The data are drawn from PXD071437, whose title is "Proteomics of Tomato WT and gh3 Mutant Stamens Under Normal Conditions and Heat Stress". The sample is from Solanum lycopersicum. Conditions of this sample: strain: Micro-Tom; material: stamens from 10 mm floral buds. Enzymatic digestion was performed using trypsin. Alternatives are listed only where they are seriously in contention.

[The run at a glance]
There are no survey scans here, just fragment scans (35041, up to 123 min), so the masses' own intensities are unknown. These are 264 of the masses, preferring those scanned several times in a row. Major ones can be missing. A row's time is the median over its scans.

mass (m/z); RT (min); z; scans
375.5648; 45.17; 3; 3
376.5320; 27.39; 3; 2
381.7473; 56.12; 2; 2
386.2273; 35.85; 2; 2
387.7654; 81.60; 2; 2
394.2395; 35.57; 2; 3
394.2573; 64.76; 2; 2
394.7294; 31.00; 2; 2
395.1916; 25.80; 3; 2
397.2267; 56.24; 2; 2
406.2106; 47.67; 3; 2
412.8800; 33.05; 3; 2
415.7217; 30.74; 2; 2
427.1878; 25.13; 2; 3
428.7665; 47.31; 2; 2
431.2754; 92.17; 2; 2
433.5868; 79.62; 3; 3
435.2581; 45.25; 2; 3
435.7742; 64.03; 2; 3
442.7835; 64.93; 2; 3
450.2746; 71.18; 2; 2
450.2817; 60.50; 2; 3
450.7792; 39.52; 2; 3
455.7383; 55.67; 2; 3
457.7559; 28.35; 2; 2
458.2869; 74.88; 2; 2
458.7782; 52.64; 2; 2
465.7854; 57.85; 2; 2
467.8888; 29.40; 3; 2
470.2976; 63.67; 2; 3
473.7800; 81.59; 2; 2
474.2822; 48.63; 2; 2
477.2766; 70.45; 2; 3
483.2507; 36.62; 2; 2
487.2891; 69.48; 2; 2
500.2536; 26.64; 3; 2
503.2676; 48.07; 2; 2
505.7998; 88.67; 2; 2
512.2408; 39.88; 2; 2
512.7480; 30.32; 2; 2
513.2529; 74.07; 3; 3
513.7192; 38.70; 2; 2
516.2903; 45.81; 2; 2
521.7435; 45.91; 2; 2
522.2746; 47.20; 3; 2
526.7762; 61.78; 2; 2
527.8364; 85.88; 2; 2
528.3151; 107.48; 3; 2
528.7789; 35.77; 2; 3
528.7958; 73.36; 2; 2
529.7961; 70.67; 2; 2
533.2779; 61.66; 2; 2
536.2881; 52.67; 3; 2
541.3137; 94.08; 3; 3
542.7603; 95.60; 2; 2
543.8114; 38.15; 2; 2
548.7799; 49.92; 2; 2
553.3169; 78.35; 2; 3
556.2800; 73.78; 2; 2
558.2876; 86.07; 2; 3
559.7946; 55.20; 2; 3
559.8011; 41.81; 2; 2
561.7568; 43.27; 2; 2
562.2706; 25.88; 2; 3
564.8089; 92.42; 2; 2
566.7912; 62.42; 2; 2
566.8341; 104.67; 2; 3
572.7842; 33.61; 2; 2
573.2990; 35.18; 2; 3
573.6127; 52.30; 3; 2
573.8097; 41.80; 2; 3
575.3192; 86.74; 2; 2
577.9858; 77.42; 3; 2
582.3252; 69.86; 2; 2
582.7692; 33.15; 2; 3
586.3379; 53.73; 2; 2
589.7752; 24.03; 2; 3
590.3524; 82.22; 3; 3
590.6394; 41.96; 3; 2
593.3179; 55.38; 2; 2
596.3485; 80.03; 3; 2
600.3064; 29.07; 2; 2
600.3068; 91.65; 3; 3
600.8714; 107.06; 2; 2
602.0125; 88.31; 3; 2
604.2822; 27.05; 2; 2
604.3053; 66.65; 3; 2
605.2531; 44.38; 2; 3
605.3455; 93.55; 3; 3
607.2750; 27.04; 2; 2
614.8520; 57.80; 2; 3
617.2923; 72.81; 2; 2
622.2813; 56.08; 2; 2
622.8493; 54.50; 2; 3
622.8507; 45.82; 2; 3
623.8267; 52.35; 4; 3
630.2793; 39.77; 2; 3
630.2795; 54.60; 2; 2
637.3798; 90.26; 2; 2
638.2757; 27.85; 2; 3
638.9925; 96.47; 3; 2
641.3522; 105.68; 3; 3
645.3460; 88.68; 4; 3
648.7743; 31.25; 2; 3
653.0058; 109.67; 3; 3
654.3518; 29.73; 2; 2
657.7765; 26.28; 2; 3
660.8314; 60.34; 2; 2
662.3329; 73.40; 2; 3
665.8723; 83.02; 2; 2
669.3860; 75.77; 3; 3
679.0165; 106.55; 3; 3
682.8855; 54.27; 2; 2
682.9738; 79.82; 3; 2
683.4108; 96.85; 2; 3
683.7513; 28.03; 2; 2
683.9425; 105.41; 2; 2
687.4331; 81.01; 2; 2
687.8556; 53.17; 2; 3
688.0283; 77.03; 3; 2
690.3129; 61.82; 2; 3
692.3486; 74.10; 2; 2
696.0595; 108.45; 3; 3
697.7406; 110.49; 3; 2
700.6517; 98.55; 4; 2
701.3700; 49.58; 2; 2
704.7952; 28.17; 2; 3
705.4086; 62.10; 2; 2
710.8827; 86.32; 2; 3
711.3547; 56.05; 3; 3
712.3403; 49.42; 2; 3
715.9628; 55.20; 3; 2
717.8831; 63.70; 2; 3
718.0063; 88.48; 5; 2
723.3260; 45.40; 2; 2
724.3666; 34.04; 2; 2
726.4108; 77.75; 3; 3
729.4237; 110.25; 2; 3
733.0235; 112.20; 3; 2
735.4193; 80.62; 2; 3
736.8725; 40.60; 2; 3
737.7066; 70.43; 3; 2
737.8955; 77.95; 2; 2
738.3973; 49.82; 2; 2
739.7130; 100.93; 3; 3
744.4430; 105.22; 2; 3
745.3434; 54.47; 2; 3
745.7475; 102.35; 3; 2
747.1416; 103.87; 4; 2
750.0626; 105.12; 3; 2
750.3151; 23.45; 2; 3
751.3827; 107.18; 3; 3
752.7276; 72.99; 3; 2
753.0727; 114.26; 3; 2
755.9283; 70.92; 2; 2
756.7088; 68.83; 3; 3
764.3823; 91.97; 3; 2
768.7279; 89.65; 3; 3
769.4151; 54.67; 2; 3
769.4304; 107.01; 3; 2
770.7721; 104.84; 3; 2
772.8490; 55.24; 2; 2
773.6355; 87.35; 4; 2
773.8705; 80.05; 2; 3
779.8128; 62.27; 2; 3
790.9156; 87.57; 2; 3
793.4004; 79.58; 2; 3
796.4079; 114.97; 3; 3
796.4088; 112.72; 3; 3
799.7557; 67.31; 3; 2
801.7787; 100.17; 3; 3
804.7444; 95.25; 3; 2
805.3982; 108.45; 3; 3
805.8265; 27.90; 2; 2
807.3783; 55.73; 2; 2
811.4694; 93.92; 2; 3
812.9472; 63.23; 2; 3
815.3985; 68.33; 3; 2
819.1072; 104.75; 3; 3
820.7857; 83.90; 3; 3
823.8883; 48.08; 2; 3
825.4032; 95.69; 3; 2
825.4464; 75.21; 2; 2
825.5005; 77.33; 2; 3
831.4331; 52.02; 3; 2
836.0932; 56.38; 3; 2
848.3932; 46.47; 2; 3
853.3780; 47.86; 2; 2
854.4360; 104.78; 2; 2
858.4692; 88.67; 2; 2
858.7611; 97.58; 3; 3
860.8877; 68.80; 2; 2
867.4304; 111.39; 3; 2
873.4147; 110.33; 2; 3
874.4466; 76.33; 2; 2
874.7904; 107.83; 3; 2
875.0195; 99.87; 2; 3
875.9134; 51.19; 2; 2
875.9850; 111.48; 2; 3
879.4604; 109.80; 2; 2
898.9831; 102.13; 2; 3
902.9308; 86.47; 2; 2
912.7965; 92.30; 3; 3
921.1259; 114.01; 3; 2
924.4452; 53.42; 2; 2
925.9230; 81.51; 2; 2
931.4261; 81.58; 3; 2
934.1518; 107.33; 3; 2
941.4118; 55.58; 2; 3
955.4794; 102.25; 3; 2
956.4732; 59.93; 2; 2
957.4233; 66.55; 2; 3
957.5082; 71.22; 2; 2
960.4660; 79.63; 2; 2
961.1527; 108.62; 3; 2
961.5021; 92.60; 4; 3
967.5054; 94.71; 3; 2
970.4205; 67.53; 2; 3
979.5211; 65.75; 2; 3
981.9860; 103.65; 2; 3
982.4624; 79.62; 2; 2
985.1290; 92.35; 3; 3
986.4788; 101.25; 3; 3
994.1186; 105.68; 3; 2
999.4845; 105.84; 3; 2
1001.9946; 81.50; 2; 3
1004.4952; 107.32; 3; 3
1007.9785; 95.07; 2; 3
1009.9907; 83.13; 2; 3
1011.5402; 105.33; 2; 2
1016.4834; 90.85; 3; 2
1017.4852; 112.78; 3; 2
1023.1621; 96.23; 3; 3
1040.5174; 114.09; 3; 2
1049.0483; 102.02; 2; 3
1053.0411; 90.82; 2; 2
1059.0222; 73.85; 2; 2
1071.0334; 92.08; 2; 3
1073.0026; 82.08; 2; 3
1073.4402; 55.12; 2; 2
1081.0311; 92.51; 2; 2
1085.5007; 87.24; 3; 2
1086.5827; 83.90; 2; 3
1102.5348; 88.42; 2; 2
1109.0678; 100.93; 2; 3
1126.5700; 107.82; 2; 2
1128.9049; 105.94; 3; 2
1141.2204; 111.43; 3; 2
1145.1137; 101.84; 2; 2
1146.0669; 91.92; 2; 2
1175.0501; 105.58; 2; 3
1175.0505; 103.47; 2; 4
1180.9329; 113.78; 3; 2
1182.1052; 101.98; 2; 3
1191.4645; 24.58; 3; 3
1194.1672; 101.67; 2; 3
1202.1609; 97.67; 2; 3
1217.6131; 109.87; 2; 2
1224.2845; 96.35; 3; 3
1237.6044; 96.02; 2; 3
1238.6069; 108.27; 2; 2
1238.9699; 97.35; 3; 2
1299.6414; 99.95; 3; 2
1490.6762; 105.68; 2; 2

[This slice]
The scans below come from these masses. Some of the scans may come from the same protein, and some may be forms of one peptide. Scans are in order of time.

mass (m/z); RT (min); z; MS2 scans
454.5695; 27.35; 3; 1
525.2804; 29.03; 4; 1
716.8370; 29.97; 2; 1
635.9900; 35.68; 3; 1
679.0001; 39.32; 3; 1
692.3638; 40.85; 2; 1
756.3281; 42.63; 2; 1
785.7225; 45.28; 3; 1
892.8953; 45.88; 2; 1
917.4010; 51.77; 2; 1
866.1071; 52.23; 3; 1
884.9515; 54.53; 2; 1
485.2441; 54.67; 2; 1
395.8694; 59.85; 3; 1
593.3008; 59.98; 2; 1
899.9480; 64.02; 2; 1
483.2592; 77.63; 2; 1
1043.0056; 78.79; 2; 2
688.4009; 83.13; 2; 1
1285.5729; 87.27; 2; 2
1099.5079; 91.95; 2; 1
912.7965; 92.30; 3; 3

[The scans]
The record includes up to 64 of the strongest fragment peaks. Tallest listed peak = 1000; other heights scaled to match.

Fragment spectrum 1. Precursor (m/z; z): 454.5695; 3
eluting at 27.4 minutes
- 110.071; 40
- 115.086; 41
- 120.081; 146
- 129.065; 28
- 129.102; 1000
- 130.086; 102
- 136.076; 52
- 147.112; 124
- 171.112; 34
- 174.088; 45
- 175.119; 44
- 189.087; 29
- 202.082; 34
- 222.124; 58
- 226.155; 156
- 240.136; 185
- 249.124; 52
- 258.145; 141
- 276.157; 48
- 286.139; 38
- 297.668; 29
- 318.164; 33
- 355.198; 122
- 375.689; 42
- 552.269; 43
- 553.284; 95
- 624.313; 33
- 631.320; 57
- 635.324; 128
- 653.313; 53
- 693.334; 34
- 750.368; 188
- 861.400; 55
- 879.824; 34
Peaks accounted for: 147.112 is y1+ | 276.157 is y2+ | 552.269 is y4+ | 653.313 is y5+ | 750.368 is y6+ | 375.689 is y6++ | 258.145 is b2+ | 355.198 is b3+ | 129.102 is y1-H2O+ | 130.086 is y1-NH3+ | 861.400 is y7-H2O+ | 240.136 is b2-H2O+ | 297.668 is b5-H2O++ | 120.081 is imm F
Possible sequences:
* EKPKEPTFEEK | confident, 99%
Source protein: Titin-like (A0A3Q7F9D4)

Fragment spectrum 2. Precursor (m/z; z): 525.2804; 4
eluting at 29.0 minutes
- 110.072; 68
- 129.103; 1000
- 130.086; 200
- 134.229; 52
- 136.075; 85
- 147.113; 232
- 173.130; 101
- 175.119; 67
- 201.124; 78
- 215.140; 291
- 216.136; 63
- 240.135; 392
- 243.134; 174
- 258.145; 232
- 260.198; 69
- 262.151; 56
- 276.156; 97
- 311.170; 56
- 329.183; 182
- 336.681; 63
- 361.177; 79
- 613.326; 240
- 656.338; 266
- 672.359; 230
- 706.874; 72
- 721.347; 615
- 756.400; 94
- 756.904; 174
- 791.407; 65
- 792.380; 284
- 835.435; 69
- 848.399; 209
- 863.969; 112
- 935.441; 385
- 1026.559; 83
Peaks accounted for: 147.113 is y1+ | 276.156 is y2+ | 672.359 is y6+ | 336.681 is y6++ | 1026.559 is y9+ | 706.874 is y12++ | 756.400 is y13++ | 863.969 is y15++ | 243.134 is b2+ | 129.103 is y1-H2O+ | 130.086 is y1-NH3+ | 258.145 is y2-H2O+ | 215.140 is a2+
Possible sequences:
* LEESKVEEKPKEPAVEEK | probable, 90%
Source protein: Titin-like (A0A3Q7F9D4)

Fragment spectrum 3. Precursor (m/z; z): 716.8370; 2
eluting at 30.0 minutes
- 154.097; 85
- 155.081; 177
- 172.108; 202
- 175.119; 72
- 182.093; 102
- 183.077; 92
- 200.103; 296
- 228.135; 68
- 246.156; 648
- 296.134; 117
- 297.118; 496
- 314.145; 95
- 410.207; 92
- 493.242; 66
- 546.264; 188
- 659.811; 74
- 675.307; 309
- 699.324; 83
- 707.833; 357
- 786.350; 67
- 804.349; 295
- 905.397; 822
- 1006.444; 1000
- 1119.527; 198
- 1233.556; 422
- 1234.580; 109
Peaks accounted for: 175.119 is y1+ | 246.156 is y2+ | 546.264 is y5+ | 675.307 is y6+ | 804.349 is y7+ | 905.397 is y8+ | 1006.444 is y9+ | 1119.527 is y10+ | 200.103 is b2+ | 314.145 is b3+ | 182.093 is b2-H2O+ | 183.077 is b2-NH3+ | 296.134 is b3-H2O+ | 297.118 is b3-NH3+ | 410.207 is b4-NH3+ | 172.108 is a2+ | 707.833 is p-H2O++ | 228.135 is int. NL
Possible sequences:
* QANLTTEEANDAR | confident, 99%
Source protein: Titin-like (A0A3Q7F9D4)

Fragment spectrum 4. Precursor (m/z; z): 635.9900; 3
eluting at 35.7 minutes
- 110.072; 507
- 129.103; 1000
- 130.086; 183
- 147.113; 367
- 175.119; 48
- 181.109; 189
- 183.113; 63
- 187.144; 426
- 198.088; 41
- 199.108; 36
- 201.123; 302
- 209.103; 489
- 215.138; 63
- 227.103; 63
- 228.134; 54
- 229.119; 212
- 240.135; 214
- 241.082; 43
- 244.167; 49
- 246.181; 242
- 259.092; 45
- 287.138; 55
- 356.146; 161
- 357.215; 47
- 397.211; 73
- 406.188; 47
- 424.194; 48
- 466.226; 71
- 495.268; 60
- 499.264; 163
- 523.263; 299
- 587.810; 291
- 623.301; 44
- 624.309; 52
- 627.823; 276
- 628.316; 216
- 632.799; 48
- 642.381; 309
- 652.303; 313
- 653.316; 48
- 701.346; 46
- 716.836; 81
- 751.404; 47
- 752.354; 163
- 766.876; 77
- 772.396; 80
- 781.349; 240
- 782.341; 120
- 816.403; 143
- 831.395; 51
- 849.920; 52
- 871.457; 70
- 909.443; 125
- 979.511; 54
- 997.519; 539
Peaks accounted for: 147.113 is y1+ | 246.181 is y2+ | 642.381 is y6+ | 997.519 is y9+ | 499.264 is y9++ | 209.103 is b2+ | 424.194 is b5+ | 523.263 is b6+ | 652.303 is b7+ | 781.349 is b8+ | 909.443 is b9+ | 632.799 is b12++ | 716.836 is b14++ | 129.103 is y1-H2O+ | 130.086 is y1-NH3+ | 357.215 is y3-H2O+ | 979.511 is y9-H2O+ | 406.188 is b5-H2O+ | 181.109 is a2+ | 495.268 is a6+ | 624.309 is a7+ | 199.108 is int. PE-CO | 201.123 is int. VE-CO | 227.103 is int. PE | 229.119 is int. VE | 241.082 is int. EE-H2O | 259.092 is int. EE | 287.138 is int. AGSA | 356.146 is int. PEE | 397.211 is int. EPAV | 623.301 is int. PEEPAV | 110.072 is imm H
Possible sequences:
* HAGSAVEEKPEEPAVEVK | confident, 99%
Source protein: Titin-like (A0A3Q7F9D4)

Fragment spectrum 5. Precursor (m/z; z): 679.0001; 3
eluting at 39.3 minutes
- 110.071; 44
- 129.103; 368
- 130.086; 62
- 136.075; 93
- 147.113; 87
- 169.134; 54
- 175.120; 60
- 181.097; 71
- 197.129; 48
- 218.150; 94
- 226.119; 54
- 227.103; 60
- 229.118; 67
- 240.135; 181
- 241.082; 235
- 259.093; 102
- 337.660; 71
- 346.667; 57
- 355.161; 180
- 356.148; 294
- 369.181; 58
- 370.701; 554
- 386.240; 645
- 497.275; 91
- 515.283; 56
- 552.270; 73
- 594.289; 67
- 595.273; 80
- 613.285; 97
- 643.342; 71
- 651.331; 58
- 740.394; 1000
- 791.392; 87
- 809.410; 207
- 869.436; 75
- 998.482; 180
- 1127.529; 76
Peaks accounted for: 147.113 is y1+ | 218.150 is y2+ | 386.240 is y4+ | 515.283 is y5+ | 643.342 is y6+ | 740.394 is y7+ | 370.701 is y7++ | 869.436 is y8+ | 998.482 is y9+ | 1127.529 is y10+ | 613.285 is b5+ | 809.410 is b7+ | 129.103 is y1-H2O+ | 130.086 is y1-NH3+ | 497.275 is y5-H2O+ | 240.135 is b2-H2O+ | 595.273 is b5-H2O+ | 346.667 is b6-H2O++ | 791.392 is b7-H2O+ | 169.134 is int. PV-CO | 197.129 is int. PV | 226.119 is int. PQ | 227.103 is int. PE | 229.118 is int. VE | 241.082 is int. EE-H2O | 259.093 is int. EE | 355.161 is int. EPQ | 356.148 is int. PEE | 552.270 is int. PEEPV | 594.289 is int. PQEPAA | 651.331 is int. PEEPVV
Possible sequences:
* EKPEEPVVEEEPQEPAAK | confident, 99%
Source protein: Titin-like (A0A3Q7F9D4)

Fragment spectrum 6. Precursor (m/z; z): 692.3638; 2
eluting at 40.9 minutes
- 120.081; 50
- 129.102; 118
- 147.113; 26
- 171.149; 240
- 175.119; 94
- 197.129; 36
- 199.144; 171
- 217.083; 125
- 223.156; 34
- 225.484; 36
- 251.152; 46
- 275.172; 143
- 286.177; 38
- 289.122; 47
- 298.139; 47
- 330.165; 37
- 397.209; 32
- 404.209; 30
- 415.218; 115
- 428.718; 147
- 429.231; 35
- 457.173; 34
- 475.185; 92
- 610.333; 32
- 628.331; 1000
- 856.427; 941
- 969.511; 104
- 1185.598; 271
Peaks accounted for: 175.119 is y1+ | 856.427 is y7+ | 428.718 is y7++ | 969.511 is y8+ | 1185.598 is y10+ | 199.144 is b2+ | 286.177 is b3+ | 415.218 is b4+ | 397.209 is b4-H2O+ | 171.149 is a2+ | 217.083 is int. SE | 330.165 is int. SEI | 429.231 is int. VSEI
Possible sequences:
* VVSEIPNQENVR | probable, 90%
Source protein: Titin-like (A0A3Q7F9D4)

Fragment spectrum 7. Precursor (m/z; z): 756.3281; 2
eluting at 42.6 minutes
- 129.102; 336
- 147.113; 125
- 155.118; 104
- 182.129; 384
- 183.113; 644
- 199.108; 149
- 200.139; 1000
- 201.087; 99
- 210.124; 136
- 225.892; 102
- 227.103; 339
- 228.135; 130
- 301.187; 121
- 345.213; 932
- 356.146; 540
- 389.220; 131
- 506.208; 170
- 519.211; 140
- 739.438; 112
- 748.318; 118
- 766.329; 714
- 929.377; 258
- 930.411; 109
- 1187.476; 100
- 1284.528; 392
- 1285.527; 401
Peaks accounted for: 506.208 is y4+ | 766.329 is y6+ | 929.377 is y7+ | 1187.476 is y9+ | 1284.528 is y10+ | 228.135 is b2+ | 748.318 is y6-H2O+ | 210.124 is b2-H2O+ | 200.139 is a2+ | 356.146 is int. PEE | 389.220 is int. PYK | 519.211 is int. PEEY | 1285.527 is y10+ M+1
Possible sequences:
* QVPEEYPYKDDE | probable, 90%
Source protein: Trafficking protein particle complex subunit (LOC101243746, A0A3Q7J5R2)

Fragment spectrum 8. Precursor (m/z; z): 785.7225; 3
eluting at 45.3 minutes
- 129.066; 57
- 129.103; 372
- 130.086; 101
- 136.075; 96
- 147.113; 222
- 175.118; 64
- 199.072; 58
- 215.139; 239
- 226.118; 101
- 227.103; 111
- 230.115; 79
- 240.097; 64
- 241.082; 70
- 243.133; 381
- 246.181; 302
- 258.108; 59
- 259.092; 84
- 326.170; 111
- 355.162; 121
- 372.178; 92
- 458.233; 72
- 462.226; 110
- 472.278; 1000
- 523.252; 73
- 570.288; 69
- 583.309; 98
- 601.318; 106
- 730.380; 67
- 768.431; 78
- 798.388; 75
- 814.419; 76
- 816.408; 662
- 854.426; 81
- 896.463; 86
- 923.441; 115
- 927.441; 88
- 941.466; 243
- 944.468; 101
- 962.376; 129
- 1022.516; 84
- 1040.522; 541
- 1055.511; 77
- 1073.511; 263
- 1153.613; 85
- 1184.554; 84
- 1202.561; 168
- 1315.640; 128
Peaks accounted for: 147.113 is y1+ | 246.181 is y2+ | 472.278 is y4+ | 601.318 is y5+ | 816.408 is y7+ | 944.468 is y8+ | 1073.511 is y9+ | 1202.561 is y10+ | 1315.640 is y11+ | 243.133 is b2+ | 372.178 is b3+ | 854.426 is b7+ | 941.466 is b8+ | 1040.522 is b9+ | 1153.613 is b10+ | 129.103 is y1-H2O+ | 130.086 is y1-NH3+ | 583.309 is y5-H2O+ | 927.441 is y8-NH3+ | 1184.554 is y10-H2O+ | 923.441 is b8-H2O+ | 462.226 is b8-H2O++ | 1022.516 is b9-H2O+ | 215.139 is a2+ | 226.118 is int. PQ | 227.103 is int. EP | 230.115 is int. QE-CO | 240.097 is int. QE-H2O | 241.082 is int. EE-H2O | 258.108 is int. QE | 259.092 is int. EE | 326.170 is int. PEV | 355.162 is int. PQE
Possible sequences:
* IEEKPQESVIEEQSQEPEVK | confident, 99%
Source protein: Titin-like (A0A3Q7F9D4)

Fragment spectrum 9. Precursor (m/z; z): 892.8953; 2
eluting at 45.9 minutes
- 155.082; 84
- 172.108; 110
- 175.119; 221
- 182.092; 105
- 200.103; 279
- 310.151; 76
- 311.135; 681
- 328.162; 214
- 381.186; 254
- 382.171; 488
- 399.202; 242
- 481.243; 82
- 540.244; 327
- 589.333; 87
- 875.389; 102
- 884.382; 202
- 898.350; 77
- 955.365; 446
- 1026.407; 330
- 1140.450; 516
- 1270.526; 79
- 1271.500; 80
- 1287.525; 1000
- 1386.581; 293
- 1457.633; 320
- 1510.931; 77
Peaks accounted for: 399.202 is y3+ | 1287.525 is b11+ | 1386.581 is b12+ | 381.186 is y3-H2O+ | 382.171 is y3-NH3+ | 481.243 is y4-NH3+ | 1270.526 is b11-NH3+ | 884.382 is p-NH3++
Possible sequences:
* RHSEAETMETDVHDK | possible, 55%
Source protein: PWWP domain-containing protein (LOC101249817, A0A3Q7G421), if the peptide is right

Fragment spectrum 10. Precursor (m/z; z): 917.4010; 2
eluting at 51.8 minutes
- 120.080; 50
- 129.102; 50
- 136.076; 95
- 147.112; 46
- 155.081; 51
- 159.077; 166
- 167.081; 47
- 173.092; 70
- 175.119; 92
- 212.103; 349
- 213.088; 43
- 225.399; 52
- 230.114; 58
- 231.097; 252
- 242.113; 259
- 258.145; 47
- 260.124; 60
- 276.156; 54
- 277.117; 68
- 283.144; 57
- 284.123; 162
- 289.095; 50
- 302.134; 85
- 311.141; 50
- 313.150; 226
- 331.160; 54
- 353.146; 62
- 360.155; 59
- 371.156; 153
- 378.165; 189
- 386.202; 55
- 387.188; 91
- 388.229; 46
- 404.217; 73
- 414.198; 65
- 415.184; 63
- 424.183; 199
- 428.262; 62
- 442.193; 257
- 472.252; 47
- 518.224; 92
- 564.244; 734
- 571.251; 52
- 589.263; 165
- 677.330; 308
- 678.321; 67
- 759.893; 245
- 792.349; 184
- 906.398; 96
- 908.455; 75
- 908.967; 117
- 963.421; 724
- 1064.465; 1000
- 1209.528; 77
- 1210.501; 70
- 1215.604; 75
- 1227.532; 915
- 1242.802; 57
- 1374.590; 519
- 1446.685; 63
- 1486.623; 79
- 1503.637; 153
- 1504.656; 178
Peaks accounted for: 147.112 is y1+ | 276.156 is y2+ | 404.217 is y3+ | 564.244 is y4+ | 677.330 is y5+ | 792.349 is y6+ | 906.398 is y7+ | 963.421 is y8+ | 1064.465 is y9+ | 1227.532 is y10+ | 1374.590 is y11+ | 1503.637 is y12+ | 159.077 is b2+ | 230.114 is b3+ | 331.160 is b4+ | 129.102 is y1-H2O+ | 258.145 is y2-H2O+ | 386.202 is y3-H2O+ | 387.188 is y3-NH3+ | 1209.528 is y10-H2O+ | 1210.501 is y10-NH3+ | 1486.623 is y12-NH3+ | 212.103 is b3-H2O+ | 313.150 is b4-H2O+ | 442.193 is b5-H2O+ | 589.263 is b6-H2O+ | 155.081 is int. AT-H2O | 173.092 is int. AT | 213.088 is int. TE-H2O | 231.097 is int. TE | 242.113 is int. SAT-H2O | 260.124 is int. SAT | 277.117 is int. EF | 283.144 is int. FY-CO | 284.123 is int. ATE-H2O | 289.095 is int. C(+57.02)Q | 302.134 is int. ATE | 311.141 is int. FY | 360.155 is int. TEF-H2O | 378.165 is int. TEF | 120.080 is imm F | 136.076 is imm Y
Possible sequences:
* ASATEFYTGNDIC(+57.02)QEK | confident, 99%
Source protein: Uncharacterized protein (LOC101255245, A0A3Q7ENU3)

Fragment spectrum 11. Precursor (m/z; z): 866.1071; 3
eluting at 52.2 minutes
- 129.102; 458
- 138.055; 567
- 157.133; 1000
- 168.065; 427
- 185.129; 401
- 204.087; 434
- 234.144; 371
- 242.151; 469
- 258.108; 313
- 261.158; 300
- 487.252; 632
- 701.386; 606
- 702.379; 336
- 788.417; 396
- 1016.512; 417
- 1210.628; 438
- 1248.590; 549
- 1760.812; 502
Peaks accounted for: 234.144 is y2+ | 701.386 is y6+ | 788.417 is y7+ | 1016.512 is y9+ | 185.129 is b2+ | 1210.628 is b11+ | 129.102 is y1-H2O+ | 157.133 is a2+ | 242.151 is int. IQ | 258.108 is int. QE
Possible sequences:
* AIIQEKPETEALQENNSPIEQSK | probable, 90%
Source protein: Titin-like (A0A3Q7F9D4)

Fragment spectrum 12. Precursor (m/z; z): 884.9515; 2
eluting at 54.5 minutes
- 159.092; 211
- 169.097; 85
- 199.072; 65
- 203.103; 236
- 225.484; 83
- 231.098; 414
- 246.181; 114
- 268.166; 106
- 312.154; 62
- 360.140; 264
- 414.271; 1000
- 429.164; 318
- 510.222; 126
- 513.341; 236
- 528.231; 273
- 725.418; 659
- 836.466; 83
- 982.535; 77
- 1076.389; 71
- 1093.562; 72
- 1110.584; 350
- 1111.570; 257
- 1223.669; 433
Peaks accounted for: 246.181 is y2+ | 414.271 is y4+ | 513.341 is y5+ | 725.418 is y7+ | 1110.584 is y10+ | 1223.669 is y11+ | 231.098 is b2+ | 360.140 is b3+ | 1093.562 is y10-NH3+ | 429.164 is b4-H2O+ | 528.231 is b5-H2O+ | 203.103 is a2+ | 169.097 is int. PA | 268.166 is int. VPA | 312.154 is int. PDV
Possible sequences:
* TEESVIEQQPDVPAVK | confident, 99%
Source protein: Titin-like (A0A3Q7F9D4)

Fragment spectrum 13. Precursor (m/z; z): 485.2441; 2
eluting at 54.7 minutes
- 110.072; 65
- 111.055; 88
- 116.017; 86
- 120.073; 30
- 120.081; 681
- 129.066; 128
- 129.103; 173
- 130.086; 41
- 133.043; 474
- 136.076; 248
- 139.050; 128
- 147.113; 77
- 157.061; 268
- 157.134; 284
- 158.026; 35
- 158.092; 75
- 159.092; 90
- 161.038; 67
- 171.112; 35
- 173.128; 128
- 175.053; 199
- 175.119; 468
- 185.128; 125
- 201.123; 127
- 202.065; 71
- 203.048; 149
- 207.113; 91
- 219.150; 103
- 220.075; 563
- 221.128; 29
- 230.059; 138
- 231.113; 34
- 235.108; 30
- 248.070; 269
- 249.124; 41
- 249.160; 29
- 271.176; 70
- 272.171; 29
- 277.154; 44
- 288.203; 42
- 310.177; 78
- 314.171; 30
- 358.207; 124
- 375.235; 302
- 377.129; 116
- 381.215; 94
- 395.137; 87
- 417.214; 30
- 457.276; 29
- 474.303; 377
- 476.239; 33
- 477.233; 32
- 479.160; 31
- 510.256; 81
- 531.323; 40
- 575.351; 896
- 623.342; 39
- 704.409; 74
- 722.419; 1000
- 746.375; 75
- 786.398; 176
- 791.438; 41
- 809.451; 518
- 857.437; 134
Peaks accounted for: 175.119 is y1+ | 288.203 is y2+ | 375.235 is y3+ | 474.303 is y4+ | 575.351 is y5+ | 722.419 is y6+ | 809.451 is y7+ | 248.070 is b2+ | 395.137 is b3+ | 158.092 is y1-NH3+ | 271.176 is y2-NH3+ | 358.207 is y3-NH3+ | 457.276 is y4-NH3+ | 704.409 is y6-H2O+ | 791.438 is y7-H2O+ | 230.059 is b2-H2O+ | 377.129 is b3-H2O+ | 133.043 is a1+ | 220.075 is a2+ | 476.239 is p-H2O++ | 173.128 is int. TV-CO | 201.123 is int. TV | 207.113 is int. SF-CO | 221.128 is int. FT-CO | 231.113 is int. FT-H2O | 235.108 is int. SF | 249.124 is int. FT | 120.081 is imm F
Possible sequences:
* C(+57.02)SFTVSIR | confident, 99%
Source protein: Polygalacturonase (A0A3Q7FTL7)
Another precursor seems to contribute: IAYLEAYK/2 at m/z 485.77, with 147.113 is y1+ | 185.128 is b2+ | 310.177 is y2+ | 381.215 is y3+ | 510.256 is y4+ | 623.342 is y5+ | 786.398 is y6+ | 857.437 is y7+

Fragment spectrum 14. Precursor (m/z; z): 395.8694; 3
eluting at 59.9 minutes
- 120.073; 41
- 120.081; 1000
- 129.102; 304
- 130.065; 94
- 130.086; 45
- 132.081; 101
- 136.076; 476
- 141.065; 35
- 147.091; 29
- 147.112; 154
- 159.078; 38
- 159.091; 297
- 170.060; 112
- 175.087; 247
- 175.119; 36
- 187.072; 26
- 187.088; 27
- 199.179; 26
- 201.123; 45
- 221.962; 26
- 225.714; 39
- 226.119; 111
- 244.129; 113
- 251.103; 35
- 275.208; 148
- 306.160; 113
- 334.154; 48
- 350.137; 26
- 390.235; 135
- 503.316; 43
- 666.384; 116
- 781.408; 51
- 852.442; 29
Peaks accounted for: 147.112 is y1+ | 275.208 is y2+ | 390.235 is y3+ | 503.316 is y4+ | 666.384 is y5+ | 781.408 is y6+ | 852.442 is y7+ | 334.154 is b2+ | 129.102 is y1-H2O+ | 130.086 is y1-NH3+ | 306.160 is a2+ | 187.072 is int. AD | 244.129 is int. DK | 350.137 is int. ADY | 120.081 is imm F | 136.076 is imm Y | 159.091 is imm W
Possible sequences:
* FWADYIDKK | confident, 99%
Source protein: glutathione transferase (A0A3Q7IAA7)

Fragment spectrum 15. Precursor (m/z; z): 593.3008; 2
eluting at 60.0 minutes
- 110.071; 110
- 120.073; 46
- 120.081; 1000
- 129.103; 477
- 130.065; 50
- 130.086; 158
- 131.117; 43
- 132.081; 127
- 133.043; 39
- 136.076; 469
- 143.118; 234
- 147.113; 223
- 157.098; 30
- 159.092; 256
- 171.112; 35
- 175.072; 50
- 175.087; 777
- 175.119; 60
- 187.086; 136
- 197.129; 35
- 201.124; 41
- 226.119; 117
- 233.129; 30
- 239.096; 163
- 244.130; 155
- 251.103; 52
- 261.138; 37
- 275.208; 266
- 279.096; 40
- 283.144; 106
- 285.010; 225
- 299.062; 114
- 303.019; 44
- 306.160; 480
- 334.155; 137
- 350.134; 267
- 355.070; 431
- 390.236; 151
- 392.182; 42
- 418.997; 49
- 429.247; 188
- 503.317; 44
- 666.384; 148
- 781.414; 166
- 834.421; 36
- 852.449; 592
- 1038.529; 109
The same neutral mass as scan 14, in a different charge state and at about the same time. The peaks in common include scan 14's b2+, y1+, y2+, y3+, y4+, y5+, y6+ and y7+.
Peaks accounted for: 147.113 is y1+ | 275.208 is y2+ | 390.236 is y3+ | 503.317 is y4+ | 666.384 is y5+ | 781.414 is y6+ | 852.449 is y7+ | 1038.529 is y8+ | 334.155 is b2+ | 129.103 is y1-H2O+ | 130.086 is y1-NH3+ | 306.160 is a2+ | 244.130 is int. DK | 251.103 is int. DY-CO | 279.096 is int. DY | 350.134 is int. ADY | 392.182 is int. DYI | 120.081 is imm F | 136.076 is imm Y | 159.092 is imm W
Possible sequences:
* FWADYIDKK | confident, 99%
Source protein: glutathione transferase (A0A3Q7IAA7)

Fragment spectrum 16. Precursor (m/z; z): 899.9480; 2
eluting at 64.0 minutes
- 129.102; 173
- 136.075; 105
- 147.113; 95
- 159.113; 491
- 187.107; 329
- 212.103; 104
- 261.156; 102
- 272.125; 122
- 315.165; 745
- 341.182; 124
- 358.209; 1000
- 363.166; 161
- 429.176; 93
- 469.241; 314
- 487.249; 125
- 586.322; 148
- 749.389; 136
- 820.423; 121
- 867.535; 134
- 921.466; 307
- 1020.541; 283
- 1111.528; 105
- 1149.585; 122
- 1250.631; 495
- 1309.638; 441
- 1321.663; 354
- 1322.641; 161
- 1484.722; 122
Peaks accounted for: 147.113 is y1+ | 261.156 is y2+ | 358.209 is y3+ | 487.249 is y4+ | 586.322 is y5+ | 749.389 is y6+ | 820.423 is y7+ | 921.466 is y8+ | 1020.541 is y9+ | 1149.585 is y10+ | 1250.631 is y11+ | 1321.663 is y12+ | 1484.722 is y13+ | 187.107 is b2+ | 315.165 is b3+ | 129.102 is y1-H2O+ | 341.182 is y3-NH3+ | 469.241 is y4-H2O+ | 159.113 is a2+ | 212.103 is int. PN | 363.166 is int. QYA | 136.075 is imm Y
Possible sequences:
* SVQYATEVTAYVEPNK | confident, 99%
Source protein: Uncharacterized protein (LOC101255245, A0A3Q7ENU3)

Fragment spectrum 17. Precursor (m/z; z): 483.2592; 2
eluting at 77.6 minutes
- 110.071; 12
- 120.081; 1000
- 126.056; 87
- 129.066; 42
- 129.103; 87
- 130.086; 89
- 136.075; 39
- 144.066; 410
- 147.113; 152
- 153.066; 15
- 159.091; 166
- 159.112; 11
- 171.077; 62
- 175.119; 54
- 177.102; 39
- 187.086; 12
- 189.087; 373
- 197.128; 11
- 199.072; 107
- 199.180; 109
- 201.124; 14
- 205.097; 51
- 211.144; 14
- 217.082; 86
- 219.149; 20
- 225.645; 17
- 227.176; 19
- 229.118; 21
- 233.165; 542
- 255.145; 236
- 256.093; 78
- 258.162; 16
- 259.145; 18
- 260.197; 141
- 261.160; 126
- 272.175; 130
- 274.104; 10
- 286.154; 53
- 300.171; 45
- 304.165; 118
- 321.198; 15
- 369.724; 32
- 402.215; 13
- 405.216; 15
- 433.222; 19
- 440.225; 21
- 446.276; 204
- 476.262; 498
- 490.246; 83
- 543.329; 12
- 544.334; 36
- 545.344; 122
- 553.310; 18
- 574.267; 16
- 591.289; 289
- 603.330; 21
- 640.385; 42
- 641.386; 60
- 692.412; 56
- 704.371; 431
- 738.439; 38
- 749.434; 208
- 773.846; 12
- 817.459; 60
Peaks accounted for: 147.113 is y1+ | 260.197 is y2+ | 446.276 is y3+ | 545.344 is y4+ | 692.412 is y5+ | 749.434 is y6+ | 217.082 is b2+ | 274.104 is b3+ | 129.103 is y1-H2O+ | 130.086 is y1-NH3+ | 199.072 is b2-H2O+ | 256.093 is b3-H2O+ | 189.087 is a2+ | 177.102 is int. GF-CO | 205.097 is int. GF | 258.162 is int. VW-CO | 272.175 is int. WL-CO | 286.154 is int. VW | 300.171 is int. WL | 304.165 is int. GFV | 405.216 is int. TGFV | 433.222 is int. FVW | 490.246 is int. GFVW | 120.081 is imm F | 159.091 is imm W
Possible sequences:
* DTGFVWLK | confident, 99%
Source protein: Uncharacterized protein (LOC101255245, A0A3Q7ENU3)

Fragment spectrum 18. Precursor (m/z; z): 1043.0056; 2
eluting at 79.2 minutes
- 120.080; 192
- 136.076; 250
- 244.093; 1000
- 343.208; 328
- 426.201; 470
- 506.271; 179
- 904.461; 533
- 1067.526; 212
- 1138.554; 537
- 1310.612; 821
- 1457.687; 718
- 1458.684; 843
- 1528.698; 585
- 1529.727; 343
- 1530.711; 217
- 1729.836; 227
Peaks accounted for: 343.208 is y3+ | 506.271 is y4+ | 904.461 is y8+ | 1067.526 is y9+ | 1138.554 is y10+ | 1310.612 is y12+ | 1457.687 is y13+ | 244.093 is b2+ | 426.201 is b4-H2O+ | 120.080 is imm F | 136.076 is imm Y | 1458.684 is y13+ M+1
Possible sequences:
* DQISLAFGDAYGNQVYAPR | confident, 99%
Source protein: Polygalacturonase (A0A3Q7FTL7)

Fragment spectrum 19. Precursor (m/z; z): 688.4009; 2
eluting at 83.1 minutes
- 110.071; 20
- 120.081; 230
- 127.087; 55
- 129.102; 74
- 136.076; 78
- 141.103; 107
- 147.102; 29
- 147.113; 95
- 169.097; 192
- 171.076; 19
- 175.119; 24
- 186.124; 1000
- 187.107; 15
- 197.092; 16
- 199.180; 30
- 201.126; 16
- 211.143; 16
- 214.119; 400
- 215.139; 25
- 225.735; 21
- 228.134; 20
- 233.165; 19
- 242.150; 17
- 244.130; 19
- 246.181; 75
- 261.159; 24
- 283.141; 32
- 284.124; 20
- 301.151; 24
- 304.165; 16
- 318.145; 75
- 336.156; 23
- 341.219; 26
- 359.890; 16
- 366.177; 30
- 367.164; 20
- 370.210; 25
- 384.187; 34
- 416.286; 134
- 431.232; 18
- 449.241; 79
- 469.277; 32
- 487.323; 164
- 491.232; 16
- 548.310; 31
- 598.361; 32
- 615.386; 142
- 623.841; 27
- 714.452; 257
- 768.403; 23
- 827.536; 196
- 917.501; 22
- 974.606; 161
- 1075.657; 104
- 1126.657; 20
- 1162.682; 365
Peaks accounted for: 147.113 is y1+ | 246.181 is y2+ | 416.286 is y4+ | 487.323 is y5+ | 615.386 is y6+ | 714.452 is y7+ | 827.536 is y8+ | 974.606 is y9+ | 1075.657 is y10+ | 1162.682 is y11+ | 214.119 is b2+ | 301.151 is b3+ | 129.102 is y1-H2O+ | 598.361 is y6-NH3+ | 197.092 is b2-NH3+ | 283.141 is b3-H2O+ | 284.124 is b3-NH3+ | 384.187 is b4-H2O+ | 186.124 is a2+ | 169.097 is int. VS-H2O | 187.107 is int. VS | 228.134 is int. VQ | 233.165 is int. FL-CO | 242.150 is int. AGI | 261.159 is int. FL | 318.145 is int. STF-H2O | 336.156 is int. STF | 341.219 is int. LVQ | 370.210 is int. QAGI | 449.241 is int. STFL | 120.081 is imm F
Possible sequences:
* NVSTFLVQAGIVK | confident, 99%
Source protein: SUI1 domain-containing protein (LOC101247963, A0A3Q7IA66)

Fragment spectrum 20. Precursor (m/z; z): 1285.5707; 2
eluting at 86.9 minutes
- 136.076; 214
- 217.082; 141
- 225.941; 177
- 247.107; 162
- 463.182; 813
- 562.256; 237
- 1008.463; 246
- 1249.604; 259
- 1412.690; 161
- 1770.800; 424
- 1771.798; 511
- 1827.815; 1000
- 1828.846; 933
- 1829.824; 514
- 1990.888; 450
Peaks accounted for: 1008.463 is y7+ | 1249.604 is y9+ | 1770.800 is y13+ | 1827.815 is y14+ | 1990.888 is y15+ | 217.082 is b2+ | 463.182 is b4-H2O+ | 562.256 is b5-H2O+ | 136.076 is imm Y | 1771.798 is y13+ M+1
Possible sequences:
* DTYTVYGPC(+57.02)TYQIC(+57.02)YAYLYR | probable, 90%
Source protein: Polygalacturonase (A0A3Q7FTL7)

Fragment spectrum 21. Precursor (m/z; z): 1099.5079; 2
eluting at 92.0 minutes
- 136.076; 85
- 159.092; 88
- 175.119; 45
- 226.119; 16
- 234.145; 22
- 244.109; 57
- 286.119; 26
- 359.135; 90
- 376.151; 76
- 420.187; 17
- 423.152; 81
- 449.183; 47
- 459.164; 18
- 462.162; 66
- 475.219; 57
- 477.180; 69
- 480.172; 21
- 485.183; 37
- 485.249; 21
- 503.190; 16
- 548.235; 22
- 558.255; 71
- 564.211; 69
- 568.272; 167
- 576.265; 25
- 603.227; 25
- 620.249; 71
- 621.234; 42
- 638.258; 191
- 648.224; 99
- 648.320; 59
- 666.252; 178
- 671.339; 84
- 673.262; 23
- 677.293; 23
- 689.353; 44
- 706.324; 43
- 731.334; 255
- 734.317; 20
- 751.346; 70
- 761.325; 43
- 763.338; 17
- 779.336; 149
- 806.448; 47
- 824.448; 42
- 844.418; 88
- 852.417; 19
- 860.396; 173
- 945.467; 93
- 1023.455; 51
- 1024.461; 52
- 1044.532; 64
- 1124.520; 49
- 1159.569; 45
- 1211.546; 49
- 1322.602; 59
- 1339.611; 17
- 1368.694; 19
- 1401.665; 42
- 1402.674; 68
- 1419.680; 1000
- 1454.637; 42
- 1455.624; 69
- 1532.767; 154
Peaks accounted for: 234.145 is y2+ | 568.272 is y5+ | 731.334 is y6+ | 844.418 is y7+ | 945.467 is y8+ | 1044.532 is y9+ | 1159.569 is y10+ | 1419.680 is y12+ | 1532.767 is y13+ | 423.152 is b4+ | 480.172 is b5+ | 666.252 is b6+ | 779.336 is b7+ | 1401.665 is y12-H2O+ | 462.162 is b5-H2O+ | 761.325 is b7-H2O+ | 638.258 is a6+ | 751.346 is a7+ | 244.109 is int. GW | 359.135 is int. DGW | 376.151 is int. PYD | 475.219 is int. PYDV | 576.265 is int. PYDVT | 689.353 is int. PYDVTI | 136.076 is imm Y | 159.092 is imm W | 1402.674 is y12-H2O+ M+1
Possible sequences:
* SGYDGWIPYDVTIYGYNSK | confident, 99%
Source protein: Polygalacturonase (A0A3Q7FTL7)

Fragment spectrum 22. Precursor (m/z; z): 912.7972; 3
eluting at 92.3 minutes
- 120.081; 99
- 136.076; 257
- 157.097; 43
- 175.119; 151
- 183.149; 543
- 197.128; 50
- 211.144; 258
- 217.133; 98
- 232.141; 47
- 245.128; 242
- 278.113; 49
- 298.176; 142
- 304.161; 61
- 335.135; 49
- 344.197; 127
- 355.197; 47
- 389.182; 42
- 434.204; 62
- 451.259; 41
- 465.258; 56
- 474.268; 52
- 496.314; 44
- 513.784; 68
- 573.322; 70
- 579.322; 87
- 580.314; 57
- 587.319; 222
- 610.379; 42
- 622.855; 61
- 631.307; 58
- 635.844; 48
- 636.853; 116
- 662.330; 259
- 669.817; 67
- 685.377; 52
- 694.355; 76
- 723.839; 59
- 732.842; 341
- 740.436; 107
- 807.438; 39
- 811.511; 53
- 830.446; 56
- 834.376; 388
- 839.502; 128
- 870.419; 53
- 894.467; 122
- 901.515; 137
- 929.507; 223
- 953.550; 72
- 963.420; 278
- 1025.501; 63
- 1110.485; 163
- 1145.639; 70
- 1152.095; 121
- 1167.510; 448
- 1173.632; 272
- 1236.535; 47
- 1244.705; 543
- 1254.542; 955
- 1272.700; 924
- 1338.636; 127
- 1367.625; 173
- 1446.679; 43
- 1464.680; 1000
Peaks accounted for: nothing assigned
Possible sequences: unidentified

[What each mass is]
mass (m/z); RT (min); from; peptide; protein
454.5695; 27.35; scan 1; EKPKEPTFEEK; Titin-like (A0A3Q7F9D4)
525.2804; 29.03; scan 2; LEESKVEEKPKEPAVEEK; Titin-like (A0A3Q7F9D4)
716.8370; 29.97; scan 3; QANLTTEEANDAR; Titin-like (A0A3Q7F9D4)
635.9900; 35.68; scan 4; HAGSAVEEKPEEPAVEVK; Titin-like (A0A3Q7F9D4)
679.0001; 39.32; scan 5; EKPEEPVVEEEPQEPAAK; Titin-like (A0A3Q7F9D4)
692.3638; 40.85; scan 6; VVSEIPNQENVR; Titin-like (A0A3Q7F9D4)
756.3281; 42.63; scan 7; QVPEEYPYKDDE; Trafficking protein particle complex subunit (A0A3Q7J5R2)
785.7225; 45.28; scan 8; IEEKPQESVIEEQSQEPEVK; Titin-like (A0A3Q7F9D4)
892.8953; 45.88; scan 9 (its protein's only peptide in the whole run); RHSEAETMETDVHDK (uncertain); PWWP domain-containing protein (A0A3Q7G421), if the peptide is right (rests on one peptide)
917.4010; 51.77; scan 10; ASATEFYTGNDIC(+57.02)QEK; Uncharacterized protein (A0A3Q7ENU3)
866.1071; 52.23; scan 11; AIIQEKPETEALQENNSPIEQSK; Titin-like (A0A3Q7F9D4)
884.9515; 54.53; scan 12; TEESVIEQQPDVPAVK; Titin-like (A0A3Q7F9D4)
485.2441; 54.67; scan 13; C(+57.02)SFTVSIR; Polygalacturonase (A0A3Q7FTL7)
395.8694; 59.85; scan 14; FWADYIDKK; glutathione transferase (A0A3Q7IAA7)
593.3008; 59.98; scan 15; FWADYIDKK; glutathione transferase (A0A3Q7IAA7)
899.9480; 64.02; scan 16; SVQYATEVTAYVEPNK; Uncharacterized protein (A0A3Q7ENU3)
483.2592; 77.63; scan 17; DTGFVWLK; Uncharacterized protein (A0A3Q7ENU3)
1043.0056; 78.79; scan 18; DQISLAFGDAYGNQVYAPR; Polygalacturonase (A0A3Q7FTL7)
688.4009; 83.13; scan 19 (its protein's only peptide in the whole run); NVSTFLVQAGIVK; SUI1 domain-containing protein (A0A3Q7IA66) (rests on one peptide)
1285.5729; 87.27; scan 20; DTYTVYGPC(+57.02)TYQIC(+57.02)YAYLYR; Polygalacturonase (A0A3Q7FTL7)
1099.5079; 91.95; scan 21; SGYDGWIPYDVTIYGYNSK; Polygalacturonase (A0A3Q7FTL7)
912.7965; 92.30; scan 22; no label; -

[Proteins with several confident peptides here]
- Scans 1, 2, 3, 4, 5, 6, 8, 11 and 12: 9 peptides of Titin-like (A0A3Q7F9D4). These scans cover residues 291-308, 493-515, 942-957, 1220-1230, 2063-2080, 2929-2946, 3060-3079 and 3299-3323 of its 3892 residues.
- Scans 10, 16 and 17: 3 peptides of Uncharacterized protein (LOC101255245, A0A3Q7ENU3). These scans cover residues 23-38, 66-73 and 88-103 of its 177 residues.
- Scans 13, 18, 20 and 21: 4 peptides of Polygalacturonase (A0A3Q7FTL7). These scans cover residues 57-64, 75-93 and 108-146 of its 540 residues.